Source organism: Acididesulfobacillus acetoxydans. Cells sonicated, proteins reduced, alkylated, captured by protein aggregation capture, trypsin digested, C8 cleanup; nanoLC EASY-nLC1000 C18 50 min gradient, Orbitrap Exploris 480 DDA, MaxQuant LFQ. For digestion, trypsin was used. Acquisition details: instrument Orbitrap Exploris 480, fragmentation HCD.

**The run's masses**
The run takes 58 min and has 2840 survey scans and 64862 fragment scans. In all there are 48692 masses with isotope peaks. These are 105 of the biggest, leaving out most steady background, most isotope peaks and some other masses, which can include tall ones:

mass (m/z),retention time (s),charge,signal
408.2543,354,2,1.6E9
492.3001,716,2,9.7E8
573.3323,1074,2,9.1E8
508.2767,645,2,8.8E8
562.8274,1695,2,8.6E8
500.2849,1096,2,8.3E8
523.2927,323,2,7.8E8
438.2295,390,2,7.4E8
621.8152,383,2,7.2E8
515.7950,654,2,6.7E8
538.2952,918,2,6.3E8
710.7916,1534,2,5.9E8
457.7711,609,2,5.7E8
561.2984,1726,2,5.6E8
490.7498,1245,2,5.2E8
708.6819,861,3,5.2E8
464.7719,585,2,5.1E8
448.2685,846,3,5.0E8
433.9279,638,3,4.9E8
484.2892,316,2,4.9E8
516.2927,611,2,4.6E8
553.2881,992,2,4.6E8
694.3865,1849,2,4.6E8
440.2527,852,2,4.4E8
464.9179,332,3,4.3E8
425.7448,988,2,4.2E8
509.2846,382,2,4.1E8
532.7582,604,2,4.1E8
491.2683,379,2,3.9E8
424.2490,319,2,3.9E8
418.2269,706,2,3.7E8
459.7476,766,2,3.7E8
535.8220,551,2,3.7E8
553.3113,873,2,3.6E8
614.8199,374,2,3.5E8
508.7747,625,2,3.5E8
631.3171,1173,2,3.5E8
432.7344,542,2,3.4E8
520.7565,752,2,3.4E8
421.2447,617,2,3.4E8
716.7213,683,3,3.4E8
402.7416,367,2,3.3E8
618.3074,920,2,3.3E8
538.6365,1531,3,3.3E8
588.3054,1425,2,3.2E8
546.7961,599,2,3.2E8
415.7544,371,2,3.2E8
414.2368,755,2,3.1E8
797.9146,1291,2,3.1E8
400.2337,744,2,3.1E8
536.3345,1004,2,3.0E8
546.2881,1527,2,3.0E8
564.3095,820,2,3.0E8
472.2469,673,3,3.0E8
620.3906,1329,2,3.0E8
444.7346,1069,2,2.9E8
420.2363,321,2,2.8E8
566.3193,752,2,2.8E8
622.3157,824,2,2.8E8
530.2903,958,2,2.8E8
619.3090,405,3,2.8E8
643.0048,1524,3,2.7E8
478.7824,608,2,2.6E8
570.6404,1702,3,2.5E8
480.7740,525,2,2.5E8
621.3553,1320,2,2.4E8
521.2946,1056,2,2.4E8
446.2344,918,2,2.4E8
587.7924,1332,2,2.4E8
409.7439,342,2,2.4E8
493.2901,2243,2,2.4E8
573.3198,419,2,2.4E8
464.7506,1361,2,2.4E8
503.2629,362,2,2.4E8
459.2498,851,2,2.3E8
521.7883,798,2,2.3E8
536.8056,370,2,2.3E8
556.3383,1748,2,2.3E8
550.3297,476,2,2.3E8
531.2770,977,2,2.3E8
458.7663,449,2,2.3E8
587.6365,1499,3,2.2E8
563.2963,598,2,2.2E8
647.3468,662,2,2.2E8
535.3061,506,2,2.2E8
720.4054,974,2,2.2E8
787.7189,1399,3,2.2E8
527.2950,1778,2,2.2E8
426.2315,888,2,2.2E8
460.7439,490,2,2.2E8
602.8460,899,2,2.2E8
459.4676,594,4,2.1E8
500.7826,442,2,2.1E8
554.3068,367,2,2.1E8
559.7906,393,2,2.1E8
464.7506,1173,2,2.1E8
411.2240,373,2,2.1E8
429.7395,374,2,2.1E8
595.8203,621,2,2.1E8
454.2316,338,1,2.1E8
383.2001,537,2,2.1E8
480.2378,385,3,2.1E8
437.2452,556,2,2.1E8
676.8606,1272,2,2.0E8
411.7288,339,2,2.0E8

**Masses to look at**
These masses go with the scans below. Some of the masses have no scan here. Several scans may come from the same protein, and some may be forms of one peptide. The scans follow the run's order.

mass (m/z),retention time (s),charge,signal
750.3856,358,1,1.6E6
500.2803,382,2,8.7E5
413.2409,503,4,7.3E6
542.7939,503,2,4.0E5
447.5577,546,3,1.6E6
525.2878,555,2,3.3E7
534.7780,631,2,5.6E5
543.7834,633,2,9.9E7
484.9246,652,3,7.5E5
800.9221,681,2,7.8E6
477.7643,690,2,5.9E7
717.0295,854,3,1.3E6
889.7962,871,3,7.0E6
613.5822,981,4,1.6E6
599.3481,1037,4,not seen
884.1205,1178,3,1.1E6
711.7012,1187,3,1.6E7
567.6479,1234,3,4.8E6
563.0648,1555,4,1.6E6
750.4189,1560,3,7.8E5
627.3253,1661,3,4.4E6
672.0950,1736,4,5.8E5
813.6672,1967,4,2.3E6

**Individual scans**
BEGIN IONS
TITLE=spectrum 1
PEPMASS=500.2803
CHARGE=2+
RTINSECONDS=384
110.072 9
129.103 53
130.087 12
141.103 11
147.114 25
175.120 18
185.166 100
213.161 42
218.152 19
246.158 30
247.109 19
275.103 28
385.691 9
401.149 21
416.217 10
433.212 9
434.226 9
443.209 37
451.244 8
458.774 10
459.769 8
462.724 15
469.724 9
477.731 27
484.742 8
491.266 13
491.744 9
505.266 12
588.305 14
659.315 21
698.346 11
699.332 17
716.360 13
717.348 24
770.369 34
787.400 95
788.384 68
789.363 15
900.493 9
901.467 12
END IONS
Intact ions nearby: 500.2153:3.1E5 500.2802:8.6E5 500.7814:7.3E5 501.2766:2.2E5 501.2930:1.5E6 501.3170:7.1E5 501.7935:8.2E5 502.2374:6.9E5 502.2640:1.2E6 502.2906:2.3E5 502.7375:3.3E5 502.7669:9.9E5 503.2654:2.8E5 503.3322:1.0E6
Peptide call: VLAQT[-18.0106]ASEAK (0.90)
From: Flotillin, C-terminal domain protein (DEACI_0823, A0A8S0WWC2)
Assignments: 147.114 y1; 218.152 y2; 434.226 y4; 505.266 y5; 588.305 y6; 716.360 y7; 787.400 y8; 900.493 y9; 213.161 b2; 129.103 y1-H2O; 130.087 y1-NH3; 416.217 y4-H2O; 698.346 y7-H2O; 699.332 y7-NH3; 770.369 y8-NH3; 385.691 y8-NH3²⁺; 185.166 a2

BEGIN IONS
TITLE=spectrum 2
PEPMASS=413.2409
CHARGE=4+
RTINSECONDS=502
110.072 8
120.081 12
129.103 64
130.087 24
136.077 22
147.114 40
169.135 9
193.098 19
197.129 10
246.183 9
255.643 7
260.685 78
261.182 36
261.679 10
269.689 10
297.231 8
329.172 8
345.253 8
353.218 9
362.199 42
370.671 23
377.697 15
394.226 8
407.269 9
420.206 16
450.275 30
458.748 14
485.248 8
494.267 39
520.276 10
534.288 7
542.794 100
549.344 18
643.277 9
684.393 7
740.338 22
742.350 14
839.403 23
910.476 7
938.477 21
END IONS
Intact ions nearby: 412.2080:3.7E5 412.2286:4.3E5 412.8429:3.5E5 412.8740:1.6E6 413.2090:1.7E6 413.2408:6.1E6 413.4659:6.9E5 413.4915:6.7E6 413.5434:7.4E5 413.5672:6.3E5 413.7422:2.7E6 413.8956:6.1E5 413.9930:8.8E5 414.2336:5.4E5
Peptide call: QLKPVPAENRGDVVK (0.99)
From: Flotillin, C-terminal domain protein (DEACI_0823, A0A8S0WWC2)
Assignments: 147.114 y1; 246.183 y2; 345.253 y3; 394.226 y7²⁺; 458.748 y8²⁺; 494.267 y9²⁺; 542.794 y10²⁺; 362.199 y10³⁺; 129.103 y1-H2O; 130.087 y1-NH3; 353.218 b3-NH3; 450.275 b4-NH3; 549.344 b5-NH3; 169.135 int PV-CO; 197.129 int PV

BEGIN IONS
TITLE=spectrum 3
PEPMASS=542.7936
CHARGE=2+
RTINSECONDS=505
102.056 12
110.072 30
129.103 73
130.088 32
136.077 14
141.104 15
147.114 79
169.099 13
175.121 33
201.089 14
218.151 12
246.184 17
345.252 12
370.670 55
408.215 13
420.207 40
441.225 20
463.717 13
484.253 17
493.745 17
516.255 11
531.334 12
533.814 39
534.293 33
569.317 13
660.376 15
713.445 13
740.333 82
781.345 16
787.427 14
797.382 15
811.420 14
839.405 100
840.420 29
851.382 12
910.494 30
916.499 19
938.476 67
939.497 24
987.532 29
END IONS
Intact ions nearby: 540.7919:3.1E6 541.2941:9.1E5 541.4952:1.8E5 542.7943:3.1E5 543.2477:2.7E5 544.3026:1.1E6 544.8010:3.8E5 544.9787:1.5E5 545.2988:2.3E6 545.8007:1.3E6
Compared with scan 2, the neutral mass is about 565.36 Da lighter. The two peak together, so the shorter may have broken off the longer in the ion source. Recurring here: scan 2's y1, y2 and y3.
Peptide call: PAENRGDVVK (0.99)
From: Flotillin, C-terminal domain protein (DEACI_0823, A0A8S0WWC2)
Assignments: 147.114 y1; 246.184 y2; 345.252 y3; 916.499 y8; 987.532 y9; 169.099 b2; 740.333 b7; 370.670 b7²⁺; 839.405 b8; 420.207 b8²⁺; 938.476 b9; 129.103 y1-H2O; 130.088 y1-NH3; 141.104 a2; 201.089 int AE; 102.056 immonium E

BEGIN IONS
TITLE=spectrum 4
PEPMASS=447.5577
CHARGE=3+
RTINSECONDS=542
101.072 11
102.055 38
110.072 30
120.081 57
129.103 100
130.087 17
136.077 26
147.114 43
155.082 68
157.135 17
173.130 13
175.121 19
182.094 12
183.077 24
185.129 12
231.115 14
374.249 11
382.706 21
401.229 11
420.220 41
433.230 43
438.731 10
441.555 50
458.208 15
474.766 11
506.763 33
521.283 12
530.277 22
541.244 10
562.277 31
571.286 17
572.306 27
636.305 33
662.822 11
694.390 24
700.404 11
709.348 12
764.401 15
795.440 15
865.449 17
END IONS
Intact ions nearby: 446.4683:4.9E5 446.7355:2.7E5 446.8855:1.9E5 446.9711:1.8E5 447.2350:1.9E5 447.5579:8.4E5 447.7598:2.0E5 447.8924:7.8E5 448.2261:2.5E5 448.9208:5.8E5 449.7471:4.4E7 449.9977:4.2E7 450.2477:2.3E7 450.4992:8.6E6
Peptide call: QAEFTKDM[+15.9949]NLK (0.99)
From: Flotillin, C-terminal domain protein (DEACI_0823, A0A8S0WWC2)
Assignments: 147.114 y1; 374.249 y3; 521.283 y4; 636.305 y5; 764.401 y6; 382.706 y6²⁺; 865.449 y7; 433.230 y7²⁺; 506.763 y8²⁺; 571.286 y9²⁺; 541.244 b9²⁺; 129.103 y1-H2O; 130.087 y1-NH3; 572.306 y5-CH4SO; 700.404 y6-CH4SO; 401.229 y7-CH4SO²⁺; 474.766 y8-CH4SO²⁺; 562.277 y9-H2O²⁺; 182.094 b2-H2O; 183.077 b2-NH3; 458.208 b4-H2O; 101.072 a1; 441.555 p-H2O³⁺; 102.055 immonium E; 120.081 immonium F

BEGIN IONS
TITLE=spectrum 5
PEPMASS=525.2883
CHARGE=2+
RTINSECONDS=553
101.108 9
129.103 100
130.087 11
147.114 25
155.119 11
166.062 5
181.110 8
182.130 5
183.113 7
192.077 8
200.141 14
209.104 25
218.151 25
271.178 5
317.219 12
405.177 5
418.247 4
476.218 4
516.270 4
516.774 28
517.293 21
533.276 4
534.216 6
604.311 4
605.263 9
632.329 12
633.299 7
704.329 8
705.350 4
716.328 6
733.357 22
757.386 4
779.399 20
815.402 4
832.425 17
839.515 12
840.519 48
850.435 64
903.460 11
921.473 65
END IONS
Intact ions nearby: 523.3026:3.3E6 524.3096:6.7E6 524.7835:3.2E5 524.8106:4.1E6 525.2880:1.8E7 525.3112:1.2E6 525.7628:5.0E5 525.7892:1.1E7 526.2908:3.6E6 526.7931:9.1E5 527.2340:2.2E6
Peptide call: KAAFDAEVAK (0.99)
From: Flotillin, C-terminal domain protein (DEACI_0823, A0A8S0WWC2)
Assignments: 147.114 y1; 218.151 y2; 317.219 y3; 632.329 y6; 779.399 y7; 850.435 y8; 921.473 y9; 200.141 b2; 271.178 b3; 418.247 b4; 533.276 b5; 604.311 b6; 733.357 b7; 832.425 b8; 903.460 b9; 129.103 y1-H2O; 130.087 y1-NH3; 182.130 b2-H2O; 183.113 b2-NH3; 716.328 b7-NH3; 815.402 b8-NH3; 101.108 a1; 516.774 p-NH3²⁺; 405.177 int AAFD

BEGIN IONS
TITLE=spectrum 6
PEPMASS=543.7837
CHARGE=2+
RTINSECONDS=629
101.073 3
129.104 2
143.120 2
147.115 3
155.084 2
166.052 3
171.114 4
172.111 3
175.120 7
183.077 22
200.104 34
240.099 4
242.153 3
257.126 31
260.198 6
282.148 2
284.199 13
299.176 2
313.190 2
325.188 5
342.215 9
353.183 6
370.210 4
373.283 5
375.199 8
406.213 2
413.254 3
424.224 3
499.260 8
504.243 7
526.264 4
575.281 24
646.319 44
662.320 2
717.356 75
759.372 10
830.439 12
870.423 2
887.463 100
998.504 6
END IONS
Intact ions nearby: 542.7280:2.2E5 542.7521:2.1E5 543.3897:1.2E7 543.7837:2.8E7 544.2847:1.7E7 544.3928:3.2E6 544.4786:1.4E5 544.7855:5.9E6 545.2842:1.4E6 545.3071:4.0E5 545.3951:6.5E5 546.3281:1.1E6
Peptide call: AQGLAAAEAER (0.99)
From: Flotillin, C-terminal domain protein (DEACI_0823, A0A8S0WWC2)
Assignments: 175.120 y1; 375.199 y3; 504.243 y4; 575.281 y5; 646.319 y6; 717.356 y7; 830.439 y8; 887.463 y9; 200.104 b2; 257.126 b3; 370.210 b4; 998.504 y10-NH3; 499.260 y10-H2O²⁺; 183.077 b2-NH3; 240.099 b3-NH3; 353.183 b4-NH3; 424.224 b5-NH3; 172.111 a2; 342.215 a4; 143.120 int GL-CO; 171.114 int GL; 242.153 int GLA; 313.190 int GLAA; 101.073 immonium Q

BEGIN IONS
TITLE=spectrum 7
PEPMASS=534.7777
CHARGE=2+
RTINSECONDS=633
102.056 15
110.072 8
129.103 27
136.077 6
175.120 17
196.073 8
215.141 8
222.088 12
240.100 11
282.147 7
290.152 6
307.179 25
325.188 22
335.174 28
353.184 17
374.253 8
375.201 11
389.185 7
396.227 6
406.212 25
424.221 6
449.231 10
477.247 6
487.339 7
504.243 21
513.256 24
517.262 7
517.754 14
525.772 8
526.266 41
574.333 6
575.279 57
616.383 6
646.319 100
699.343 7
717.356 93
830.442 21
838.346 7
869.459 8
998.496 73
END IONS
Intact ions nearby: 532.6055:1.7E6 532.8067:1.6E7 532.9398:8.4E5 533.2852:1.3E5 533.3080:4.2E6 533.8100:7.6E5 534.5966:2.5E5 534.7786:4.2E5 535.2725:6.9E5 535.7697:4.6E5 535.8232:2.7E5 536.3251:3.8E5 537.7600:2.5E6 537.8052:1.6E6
Peptide call: no peptide assigned

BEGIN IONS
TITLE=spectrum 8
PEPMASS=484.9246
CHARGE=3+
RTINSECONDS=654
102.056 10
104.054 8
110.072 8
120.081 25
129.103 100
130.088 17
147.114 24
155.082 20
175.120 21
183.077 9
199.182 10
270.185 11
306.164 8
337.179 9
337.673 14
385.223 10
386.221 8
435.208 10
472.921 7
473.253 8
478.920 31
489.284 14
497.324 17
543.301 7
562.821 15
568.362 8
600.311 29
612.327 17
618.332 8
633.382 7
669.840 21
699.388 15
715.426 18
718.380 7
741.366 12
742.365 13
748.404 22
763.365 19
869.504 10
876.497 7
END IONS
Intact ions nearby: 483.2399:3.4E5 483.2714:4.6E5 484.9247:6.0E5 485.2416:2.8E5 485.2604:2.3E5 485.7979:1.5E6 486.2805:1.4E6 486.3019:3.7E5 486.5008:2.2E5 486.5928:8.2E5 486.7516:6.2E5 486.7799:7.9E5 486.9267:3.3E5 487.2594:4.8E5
Relative to scan 4, the neutral mass is about 112.10 Da heavier. Recurring here: that scan's y1. Moved by the same mass, divided by the ion's charge: scan 4's y4 to 633.382 (y5 here), y5 to 748.404 (y6 here), y6 to 876.497 (y7 here), y7²⁺ to 489.284 (y8²⁺ here), y8²⁺ to 562.821 (y9²⁺ here).
Peptide call: QAEFTKDMNLKK (0.99)
From: Flotillin, C-terminal domain protein (DEACI_0823, A0A8S0WWC2)
Assignments: 147.114 y1; 633.382 y5; 748.404 y6; 876.497 y7; 489.284 y8²⁺; 562.821 y9²⁺; 129.103 y1-H2O; 130.088 y1-NH3; 618.332 y10-H2O²⁺; 183.077 b2-NH3; 478.920 p-H2O³⁺; 102.056 immonium E; 104.054 immonium M; 120.081 immonium F

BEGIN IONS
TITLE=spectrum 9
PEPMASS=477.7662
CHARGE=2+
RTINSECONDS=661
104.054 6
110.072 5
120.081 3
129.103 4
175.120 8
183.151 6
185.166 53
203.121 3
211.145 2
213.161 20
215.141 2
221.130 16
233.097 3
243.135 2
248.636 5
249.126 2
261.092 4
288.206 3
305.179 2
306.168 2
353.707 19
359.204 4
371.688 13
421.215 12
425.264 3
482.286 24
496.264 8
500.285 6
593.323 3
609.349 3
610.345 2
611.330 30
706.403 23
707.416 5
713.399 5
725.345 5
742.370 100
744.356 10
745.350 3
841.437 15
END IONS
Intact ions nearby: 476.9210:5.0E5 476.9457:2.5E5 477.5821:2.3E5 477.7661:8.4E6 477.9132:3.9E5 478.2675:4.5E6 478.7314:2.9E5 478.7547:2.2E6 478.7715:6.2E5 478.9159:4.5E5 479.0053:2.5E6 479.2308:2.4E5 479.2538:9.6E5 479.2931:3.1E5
Peptide call: LVMEGHLR (0.99)
From: Flotillin, C-terminal domain protein (DEACI_0823, A0A8S0WWC2)
Assignments: 175.120 y1; 288.206 y2; 425.264 y3; 482.286 y4; 611.330 y5; 306.168 y5²⁺; 742.370 y6; 371.688 y6²⁺; 841.437 y7; 213.161 b2; 593.323 y5-H2O; 725.345 y6-NH3; 185.166 a2; 233.097 int ME-CO; 261.092 int ME; 104.054 immonium M; 110.072 immonium H
Another precursor seems to contribute: TFPLHSPR (2+), giving 249.126 b2; 359.204 y3; 496.264 y4; 609.349 y5; 706.403 y6

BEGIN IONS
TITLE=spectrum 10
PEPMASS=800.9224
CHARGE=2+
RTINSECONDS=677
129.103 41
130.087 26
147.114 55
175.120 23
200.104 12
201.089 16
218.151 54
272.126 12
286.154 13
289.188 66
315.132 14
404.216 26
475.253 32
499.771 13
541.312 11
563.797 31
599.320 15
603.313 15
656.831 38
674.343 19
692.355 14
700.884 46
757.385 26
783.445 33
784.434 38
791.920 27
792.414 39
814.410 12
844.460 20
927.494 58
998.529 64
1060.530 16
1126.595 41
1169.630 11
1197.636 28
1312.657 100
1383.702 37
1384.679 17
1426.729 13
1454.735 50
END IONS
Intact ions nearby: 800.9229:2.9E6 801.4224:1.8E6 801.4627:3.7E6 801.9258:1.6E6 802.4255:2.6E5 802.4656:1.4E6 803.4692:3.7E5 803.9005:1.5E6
Peptide call: AEALRSEGLAQADAAK (0.99)
From: Flotillin, C-terminal domain protein (DEACI_0823, A0A8S0WWC2)
Assignments: 147.114 y1; 218.151 y2; 289.188 y3; 404.216 y4; 475.253 y5; 603.313 y6; 674.343 y7; 844.460 y9; 1060.530 y11; 700.884 y14²⁺; 201.089 b2; 272.126 b3; 541.312 b5; 757.385 b7; 814.410 b8; 927.494 b9; 998.529 b10; 499.771 b10²⁺; 1126.595 b11; 563.797 b11²⁺; 1197.636 b12; 599.320 b12²⁺; 1312.657 b13; 656.831 b13²⁺; 1383.702 b14; 692.355 b14²⁺; 1454.735 b15; 129.103 y1-H2O; 130.087 y1-NH3; 1169.630 a12; 1426.729 a15; 791.920 p-H2O²⁺; 792.414 p-NH3²⁺; 200.104 int AQ; 315.132 int QAD

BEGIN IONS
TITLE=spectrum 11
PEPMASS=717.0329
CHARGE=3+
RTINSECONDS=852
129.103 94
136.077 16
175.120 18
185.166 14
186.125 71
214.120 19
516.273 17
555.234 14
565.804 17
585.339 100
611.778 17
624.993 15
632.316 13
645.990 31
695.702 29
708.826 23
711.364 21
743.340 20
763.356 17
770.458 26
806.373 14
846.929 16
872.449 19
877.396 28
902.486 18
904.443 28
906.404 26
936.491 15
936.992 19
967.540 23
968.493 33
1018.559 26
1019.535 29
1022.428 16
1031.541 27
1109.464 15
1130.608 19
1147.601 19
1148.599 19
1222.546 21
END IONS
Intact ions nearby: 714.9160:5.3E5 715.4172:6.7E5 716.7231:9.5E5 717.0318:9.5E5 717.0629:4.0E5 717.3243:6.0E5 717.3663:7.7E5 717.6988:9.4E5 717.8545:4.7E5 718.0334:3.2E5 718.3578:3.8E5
Peptide call: NVKDGNDYIVNM[+15.9949]GKPEIAR (0.99)
From: Flotillin, C-terminal domain protein (DEACI_0823, A0A8S0WWC2)
Assignments: 175.120 y1; 585.339 y5; 770.458 y7; 1031.541 y9; 516.273 y9²⁺; 1130.608 y10; 565.804 y10²⁺; 846.929 y15²⁺; 904.443 y16²⁺; 968.493 y17²⁺; 214.120 b2; 743.340 b7; 906.404 b8; 967.540 y9-CH4SO; 872.449 y16-CH4SO²⁺; 936.491 y17-CH4SO²⁺; 186.125 a2; 695.702 p-CH4SO³⁺; 711.364 p-NH3³⁺; 136.077 immonium Y; 936.992 y17-CH4SO²⁺ 13C

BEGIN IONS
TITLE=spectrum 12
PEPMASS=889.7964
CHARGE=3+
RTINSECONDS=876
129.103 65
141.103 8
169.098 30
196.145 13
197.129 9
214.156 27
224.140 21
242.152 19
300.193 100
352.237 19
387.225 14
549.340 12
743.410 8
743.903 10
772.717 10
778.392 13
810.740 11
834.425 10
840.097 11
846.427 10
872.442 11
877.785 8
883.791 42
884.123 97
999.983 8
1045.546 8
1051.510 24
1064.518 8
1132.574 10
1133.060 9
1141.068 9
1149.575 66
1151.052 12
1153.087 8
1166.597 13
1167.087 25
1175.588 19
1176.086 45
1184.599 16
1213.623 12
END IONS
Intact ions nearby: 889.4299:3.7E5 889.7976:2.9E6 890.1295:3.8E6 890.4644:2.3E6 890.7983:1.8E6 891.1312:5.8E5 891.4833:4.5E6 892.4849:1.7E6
Peptide call: QLKPVPAENRGDVVKSDSGESSSPAL (0.60); else something unlisted (0.40)
From: Flotillin, C-terminal domain protein (DEACI_0823, A0A8S0WWC2), if the peptide is right
Assignments: 300.193 y3; 387.225 y4; 1051.510 y21²⁺; 1149.575 y23²⁺; 1213.623 y24²⁺; 242.152 b2; 1141.068 b22²⁺; 1184.599 b23²⁺; 224.140 b2-H2O; 352.237 b3-H2O; 549.340 b5-NH3; 743.410 b14-H2O²⁺; 743.903 b14-NH3²⁺; 1045.546 b20-NH3²⁺; 1132.574 b22-NH3²⁺; 1175.588 b23-H2O²⁺; 1176.086 b23-NH3²⁺; 214.156 a2; 883.791 p-H2O³⁺; 884.123 p-NH3³⁺; 141.103 int PA-CO; 169.098 int PA; 197.129 int PV

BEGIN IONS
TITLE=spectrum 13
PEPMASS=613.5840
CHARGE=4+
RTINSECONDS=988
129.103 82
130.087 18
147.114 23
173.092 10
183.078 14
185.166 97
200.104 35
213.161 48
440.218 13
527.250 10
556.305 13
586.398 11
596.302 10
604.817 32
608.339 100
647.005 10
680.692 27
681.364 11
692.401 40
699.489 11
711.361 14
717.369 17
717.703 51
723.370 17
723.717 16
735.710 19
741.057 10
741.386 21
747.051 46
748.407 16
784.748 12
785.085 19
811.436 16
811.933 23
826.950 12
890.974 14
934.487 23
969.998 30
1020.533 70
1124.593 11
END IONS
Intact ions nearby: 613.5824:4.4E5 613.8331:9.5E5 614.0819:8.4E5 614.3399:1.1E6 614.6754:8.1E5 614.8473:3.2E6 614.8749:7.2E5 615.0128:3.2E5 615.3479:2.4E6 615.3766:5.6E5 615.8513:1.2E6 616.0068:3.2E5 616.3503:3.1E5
Peptide call: VLAQTASEAKQAEFTKDMNLKK (0.90)
From: Flotillin, C-terminal domain protein (DEACI_0823, A0A8S0WWC2)
Assignments: 147.114 y1; 748.407 y6; 890.974 y15²⁺; 934.487 y16²⁺; 969.998 y17²⁺; 647.005 y17³⁺; 1020.533 y18²⁺; 680.692 y18³⁺; 723.370 y19³⁺; 747.051 y20³⁺; 784.748 y21³⁺; 213.161 b2; 129.103 y1-H2O; 130.087 y1-NH3; 185.166 a2; 173.092 int TA; 200.104 int AQ; 785.085 y21³⁺ 13C

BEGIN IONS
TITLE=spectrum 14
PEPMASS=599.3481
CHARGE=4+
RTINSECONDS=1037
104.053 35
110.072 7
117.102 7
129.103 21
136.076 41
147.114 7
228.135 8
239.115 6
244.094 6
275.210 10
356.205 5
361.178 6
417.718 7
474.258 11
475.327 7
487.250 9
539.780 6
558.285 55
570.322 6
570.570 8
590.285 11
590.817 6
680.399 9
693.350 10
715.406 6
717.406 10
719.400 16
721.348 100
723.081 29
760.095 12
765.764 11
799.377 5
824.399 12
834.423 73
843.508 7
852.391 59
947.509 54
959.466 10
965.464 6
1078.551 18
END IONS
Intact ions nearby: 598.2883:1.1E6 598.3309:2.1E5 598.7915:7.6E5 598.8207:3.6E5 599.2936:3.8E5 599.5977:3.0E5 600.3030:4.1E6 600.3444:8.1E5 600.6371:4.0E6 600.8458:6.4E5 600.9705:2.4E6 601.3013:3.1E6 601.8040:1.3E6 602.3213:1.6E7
Peptide call: VQQIEREGQIKVQEAEIIRK (0.55); else something unlisted (0.45)
From: Flotillin, C-terminal domain protein (DEACI_0823, A0A8S0WWC2), if the peptide is right
Assignments: 147.114 y1; 680.399 y17³⁺; 723.081 y18³⁺; 765.764 y19³⁺; 228.135 b2; 129.103 y1-H2O
Another precursor seems to contribute: RQAMAYMLDEDTVKK (3+), giving 275.210 y2; 356.205 b3; 475.327 y4; 487.250 b4; 558.285 b5; 719.400 y6; 721.348 b6; 834.423 y7; 852.391 b7; 947.509 y8; 1078.551 y9

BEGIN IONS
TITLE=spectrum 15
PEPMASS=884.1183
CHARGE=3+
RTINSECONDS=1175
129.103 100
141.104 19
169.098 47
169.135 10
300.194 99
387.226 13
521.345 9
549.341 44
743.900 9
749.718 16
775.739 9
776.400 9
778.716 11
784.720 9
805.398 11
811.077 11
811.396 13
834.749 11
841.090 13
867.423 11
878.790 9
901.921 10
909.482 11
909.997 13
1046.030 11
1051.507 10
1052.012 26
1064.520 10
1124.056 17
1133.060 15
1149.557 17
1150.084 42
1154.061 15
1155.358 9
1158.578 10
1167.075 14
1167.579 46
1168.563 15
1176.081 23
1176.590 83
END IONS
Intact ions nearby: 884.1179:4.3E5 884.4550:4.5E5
Peptide call: [-17.0265]-QLKPVPAENRGDVVKSDSGESSSPAL (0.60); else something unlisted (0.40)
From: Flotillin, C-terminal domain protein (DEACI_0823, A0A8S0WWC2), if the peptide is right
Assignments: 300.194 y3; 387.226 y4; 1051.507 y21²⁺; 1149.557 y23²⁺; 549.341 b5; 743.900 b14²⁺; 1176.081 b23²⁺; 1124.056 b22-NH3²⁺; 1167.075 b23-H2O²⁺; 1167.579 b23-NH3²⁺; 521.345 a5

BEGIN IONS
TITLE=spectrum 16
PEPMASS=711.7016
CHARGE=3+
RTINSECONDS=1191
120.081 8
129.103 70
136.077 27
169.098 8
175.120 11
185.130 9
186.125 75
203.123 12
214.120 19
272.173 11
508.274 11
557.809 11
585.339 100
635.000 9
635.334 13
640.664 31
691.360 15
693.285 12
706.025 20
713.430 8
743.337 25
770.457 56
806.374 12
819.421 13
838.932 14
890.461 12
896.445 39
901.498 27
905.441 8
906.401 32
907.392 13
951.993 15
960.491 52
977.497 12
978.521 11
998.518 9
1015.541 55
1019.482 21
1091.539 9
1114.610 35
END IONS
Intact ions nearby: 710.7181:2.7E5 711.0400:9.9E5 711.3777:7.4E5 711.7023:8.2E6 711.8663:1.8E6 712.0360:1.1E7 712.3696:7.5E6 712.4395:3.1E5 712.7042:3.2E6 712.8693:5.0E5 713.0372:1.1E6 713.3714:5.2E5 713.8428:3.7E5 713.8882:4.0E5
Compared with scan 11, the neutral mass is about 15.99 Da lighter. Shared peaks include scan 11's b2, b7, b8, y1, y5 and y7. Moved by the same mass, divided by the ion's charge: that scan's y9 to 1015.541, y9²⁺ to 508.274, y10 to 1114.610, y10²⁺ to 557.809, y15²⁺ to 838.932.
Peptide call: NVKDGNDYIVNMGKPEIAR (0.99)
From: Flotillin, C-terminal domain protein (DEACI_0823, A0A8S0WWC2)
Assignments: 175.120 y1; 585.339 y5; 713.430 y6; 770.457 y7; 901.498 y8; 1015.541 y9; 508.274 y9²⁺; 1114.610 y10; 557.809 y10²⁺; 838.932 y15²⁺; 896.445 y16²⁺; 960.491 y17²⁺; 640.664 y17³⁺; 214.120 b2; 743.337 b7; 906.401 b8; 1019.482 b9; 998.518 y9-NH3; 186.125 a2; 706.025 p-NH3³⁺; 136.077 immonium Y
Another precursor seems to contribute: IAFNSAQGVQTMR (2+), giving 185.130 b2; 691.360 y6; 819.421 y7; 890.461 y8; 1091.539 y10

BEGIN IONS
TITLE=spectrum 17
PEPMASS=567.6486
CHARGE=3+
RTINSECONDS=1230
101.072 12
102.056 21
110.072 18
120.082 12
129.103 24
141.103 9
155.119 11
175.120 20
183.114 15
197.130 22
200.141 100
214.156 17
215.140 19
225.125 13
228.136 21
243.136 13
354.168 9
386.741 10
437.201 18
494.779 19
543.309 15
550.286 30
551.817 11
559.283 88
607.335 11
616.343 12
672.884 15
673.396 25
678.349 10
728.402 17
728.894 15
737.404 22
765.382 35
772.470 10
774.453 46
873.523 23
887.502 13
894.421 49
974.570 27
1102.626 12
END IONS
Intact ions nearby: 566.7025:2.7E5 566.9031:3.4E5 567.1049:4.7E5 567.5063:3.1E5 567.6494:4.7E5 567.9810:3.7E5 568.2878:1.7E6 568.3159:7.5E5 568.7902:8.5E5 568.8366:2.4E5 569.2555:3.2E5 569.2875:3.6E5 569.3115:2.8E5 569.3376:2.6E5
Peptide call: NIELEQTVTQEKLR (0.99)
From: Flotillin, C-terminal domain protein (DEACI_0823, A0A8S0WWC2)
Assignments: 175.120 y1; 774.453 y6; 873.523 y7; 974.570 y8; 1102.626 y9; 551.817 y9²⁺; 616.343 y10²⁺; 672.884 y11²⁺; 737.404 y12²⁺; 228.136 b2; 543.309 y9-NH3²⁺; 607.335 y10-H2O²⁺; 728.402 y12-H2O²⁺; 728.894 y12-NH3²⁺; 200.141 a2; 215.140 int IE-CO; 225.125 int IE-H2O; 243.136 int IE; 101.072 immonium Q; 102.056 immonium E

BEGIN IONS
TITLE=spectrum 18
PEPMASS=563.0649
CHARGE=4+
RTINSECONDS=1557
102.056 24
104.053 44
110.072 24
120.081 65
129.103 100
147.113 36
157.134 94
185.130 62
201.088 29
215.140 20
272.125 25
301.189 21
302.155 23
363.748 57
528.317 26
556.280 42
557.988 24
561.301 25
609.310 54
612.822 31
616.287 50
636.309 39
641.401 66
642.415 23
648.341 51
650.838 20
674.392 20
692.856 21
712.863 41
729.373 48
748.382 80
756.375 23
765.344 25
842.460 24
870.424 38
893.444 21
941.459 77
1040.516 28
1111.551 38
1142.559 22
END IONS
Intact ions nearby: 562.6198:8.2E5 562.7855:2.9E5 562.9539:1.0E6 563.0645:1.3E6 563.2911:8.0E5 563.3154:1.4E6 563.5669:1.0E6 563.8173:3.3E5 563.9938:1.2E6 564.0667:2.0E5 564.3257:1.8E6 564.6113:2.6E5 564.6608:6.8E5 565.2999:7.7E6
Peptide call: IKKEAAIAEAIAFKETEMQK (0.99)
From: Flotillin, C-terminal domain protein (DEACI_0823, A0A8S0WWC2)
Assignments: 147.113 y1; 636.309 y5; 765.344 y6; 893.444 y7; 1040.516 y8; 1111.551 y9; 556.280 y9²⁺; 612.822 y10²⁺; 648.341 y11²⁺; 712.863 y12²⁺; 748.382 y13²⁺; 641.401 b6; 129.103 y1-H2O; 272.125 int EAA; 102.056 immonium E; 104.053 immonium M; 120.081 immonium F
Another precursor seems to contribute: ALANFPAYMK (2+), giving 185.130 b2; 609.310 y5; 756.375 y6; 870.424 y7; 941.459 y8

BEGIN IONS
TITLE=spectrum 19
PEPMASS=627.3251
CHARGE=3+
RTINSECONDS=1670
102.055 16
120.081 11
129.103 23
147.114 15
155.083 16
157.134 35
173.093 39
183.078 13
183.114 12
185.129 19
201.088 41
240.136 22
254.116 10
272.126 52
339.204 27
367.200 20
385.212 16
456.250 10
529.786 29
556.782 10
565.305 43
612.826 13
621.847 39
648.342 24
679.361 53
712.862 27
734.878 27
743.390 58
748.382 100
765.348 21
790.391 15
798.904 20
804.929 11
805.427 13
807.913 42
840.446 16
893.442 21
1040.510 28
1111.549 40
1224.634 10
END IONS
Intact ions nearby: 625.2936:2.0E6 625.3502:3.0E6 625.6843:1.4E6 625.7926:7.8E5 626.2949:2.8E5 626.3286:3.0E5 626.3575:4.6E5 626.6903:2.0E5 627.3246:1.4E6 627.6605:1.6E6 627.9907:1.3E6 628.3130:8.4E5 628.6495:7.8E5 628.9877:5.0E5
Compared with scan 18, this peptide measures about 369.28 Da lighter. The peaks in common include scan 18's y6, y7, y8, y9, y10²⁺, y11²⁺, y12²⁺ and y13²⁺. Shifted by that mass: scan 18's b6 to 272.126 (b3 here).
Peptide call: EAAIAEAIAFKETEMQK (0.99)
From: Flotillin, C-terminal domain protein (DEACI_0823, A0A8S0WWC2)
Assignments: 147.114 y1; 765.348 y6; 893.442 y7; 1040.510 y8; 1111.549 y9; 1224.634 y10; 612.826 y10²⁺; 648.342 y11²⁺; 712.862 y12²⁺; 748.382 y13²⁺; 804.929 y14²⁺; 201.088 b2; 272.126 b3; 385.212 b4; 456.250 b5; 840.446 b9; 129.103 y1-H2O; 183.078 b2-H2O; 254.116 b3-H2O; 367.200 b4-H2O; 102.055 a1; 173.093 a2; 157.134 int AI-CO; 185.129 int AI; 120.081 immonium F; 805.427 y14²⁺ 13C

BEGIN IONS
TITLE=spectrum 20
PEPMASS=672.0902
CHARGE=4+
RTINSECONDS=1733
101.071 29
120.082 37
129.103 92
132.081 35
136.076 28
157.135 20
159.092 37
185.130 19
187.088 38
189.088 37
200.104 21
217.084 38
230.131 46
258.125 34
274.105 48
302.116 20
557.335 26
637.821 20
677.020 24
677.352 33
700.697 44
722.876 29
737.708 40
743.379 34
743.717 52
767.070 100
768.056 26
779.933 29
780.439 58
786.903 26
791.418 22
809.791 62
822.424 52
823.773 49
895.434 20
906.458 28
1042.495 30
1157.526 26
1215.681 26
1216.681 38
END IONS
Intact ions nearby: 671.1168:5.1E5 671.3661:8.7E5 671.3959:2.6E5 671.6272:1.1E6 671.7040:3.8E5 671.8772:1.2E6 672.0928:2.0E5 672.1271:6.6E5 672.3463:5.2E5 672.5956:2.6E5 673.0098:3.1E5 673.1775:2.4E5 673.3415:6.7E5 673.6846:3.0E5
Peptide call: SEGLAQADAAKAQGLAAAEAERAAGMAR (0.90)
From: Flotillin, C-terminal domain protein (DEACI_0823, A0A8S0WWC2)
Assignments: 637.821 y13²⁺; 722.876 y15²⁺; 786.903 y16²⁺; 822.424 y17²⁺; 677.020 y21³⁺; 700.697 y22³⁺; 743.379 y23³⁺; 767.070 y24³⁺; 823.773 y26³⁺; 217.084 b2; 274.105 b3; 189.088 a2; 200.104 int AAG; 101.071 immonium Q; 677.352 y21³⁺ 13C; 743.717 y23³⁺ 13C

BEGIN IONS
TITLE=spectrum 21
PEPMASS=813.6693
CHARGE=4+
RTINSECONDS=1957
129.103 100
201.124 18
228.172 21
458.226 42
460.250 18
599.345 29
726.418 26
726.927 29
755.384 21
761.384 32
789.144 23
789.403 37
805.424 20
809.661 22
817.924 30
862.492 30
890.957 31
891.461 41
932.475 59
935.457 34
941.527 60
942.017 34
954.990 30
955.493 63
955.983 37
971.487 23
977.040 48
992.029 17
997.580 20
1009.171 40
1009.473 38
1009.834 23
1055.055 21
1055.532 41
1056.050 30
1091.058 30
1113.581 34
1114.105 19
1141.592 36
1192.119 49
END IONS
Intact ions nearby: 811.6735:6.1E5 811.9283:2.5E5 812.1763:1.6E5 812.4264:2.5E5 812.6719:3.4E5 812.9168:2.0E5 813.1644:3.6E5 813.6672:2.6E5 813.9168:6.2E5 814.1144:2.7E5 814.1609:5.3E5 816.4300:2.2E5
Peptide call: VKDDPDSITTASIQFLNKTEEERQSMIR (0.90)
From: Flotillin, C-terminal domain protein (DEACI_0823, A0A8S0WWC2)
Assignments: 460.250 y7²⁺; 890.957 y14²⁺; 954.990 y15²⁺; 1055.055 y17²⁺; 228.172 b2; 458.226 b4; 971.487 b9; 891.461 y14²⁺ 13C; 955.493 y15²⁺ 13C

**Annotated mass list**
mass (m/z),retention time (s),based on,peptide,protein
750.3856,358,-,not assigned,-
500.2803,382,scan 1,VLAQT[-18.0106]ASEAK,"Flotillin, C-terminal domain protein (A0A8S0WWC2)"
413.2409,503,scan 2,QLKPVPAENRGDVVK,"Flotillin, C-terminal domain protein (A0A8S0WWC2)"
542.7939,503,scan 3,PAENRGDVVK,"Flotillin, C-terminal domain protein (A0A8S0WWC2)"
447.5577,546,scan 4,QAEFTKDM[+15.9949]NLK,"Flotillin, C-terminal domain protein (A0A8S0WWC2)"
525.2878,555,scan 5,KAAFDAEVAK,"Flotillin, C-terminal domain protein (A0A8S0WWC2)"
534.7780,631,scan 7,not assigned,-
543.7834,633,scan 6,AQGLAAAEAER,"Flotillin, C-terminal domain protein (A0A8S0WWC2)"
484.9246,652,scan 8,QAEFTKDMNLKK,"Flotillin, C-terminal domain protein (A0A8S0WWC2)"
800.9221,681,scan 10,AEALRSEGLAQADAAK,"Flotillin, C-terminal domain protein (A0A8S0WWC2)"
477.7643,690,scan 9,LVMEGHLR,"Flotillin, C-terminal domain protein (A0A8S0WWC2)"
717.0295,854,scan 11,NVKDGNDYIVNM[+15.9949]GKPEIAR,"Flotillin, C-terminal domain protein (A0A8S0WWC2)"
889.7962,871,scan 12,QLKPVPAENRGDVVKSDSGESSSPAL (uncertain),"Flotillin, C-terminal domain protein (A0A8S0WWC2), if the peptide is right"
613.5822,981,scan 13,VLAQTASEAKQAEFTKDMNLKK,"Flotillin, C-terminal domain protein (A0A8S0WWC2)"
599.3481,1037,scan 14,VQQIEREGQIKVQEAEIIRK (uncertain),"Flotillin, C-terminal domain protein (A0A8S0WWC2), if the peptide is right"
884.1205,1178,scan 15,[-17.0265]-QLKPVPAENRGDVVKSDSGESSSPAL (uncertain),"Flotillin, C-terminal domain protein (A0A8S0WWC2), if the peptide is right"
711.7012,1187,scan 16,NVKDGNDYIVNMGKPEIAR,"Flotillin, C-terminal domain protein (A0A8S0WWC2)"
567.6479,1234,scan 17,NIELEQTVTQEKLR,"Flotillin, C-terminal domain protein (A0A8S0WWC2)"
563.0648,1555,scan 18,IKKEAAIAEAIAFKETEMQK,"Flotillin, C-terminal domain protein (A0A8S0WWC2)"
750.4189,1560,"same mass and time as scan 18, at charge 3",IKKEAAIAEAIAFKETEMQK,"Flotillin, C-terminal domain protein (A0A8S0WWC2)"
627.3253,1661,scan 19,EAAIAEAIAFKETEMQK,"Flotillin, C-terminal domain protein (A0A8S0WWC2)"
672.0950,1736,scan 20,SEGLAQADAAKAQGLAAAEAERAAGMAR,"Flotillin, C-terminal domain protein (A0A8S0WWC2)"
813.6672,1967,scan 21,VKDDPDSITTASIQFLNKTEEERQSMIR,"Flotillin, C-terminal domain protein (A0A8S0WWC2)"

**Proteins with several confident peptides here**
- Scans 1, 2, 3, 4, 5, 6, 8, 9, 10, 11, 13, 16, 17, 18, 19, 20 and 21: 16 peptides of Flotillin, C-terminal domain protein (DEACI_0823, A0A8S0WWC2). These scans cover residues 98-133, 177-215, 234-264, 277-290, 348-380 and 479-493 of its 504 residues. Scans 12, 14 and 15 may belong here too.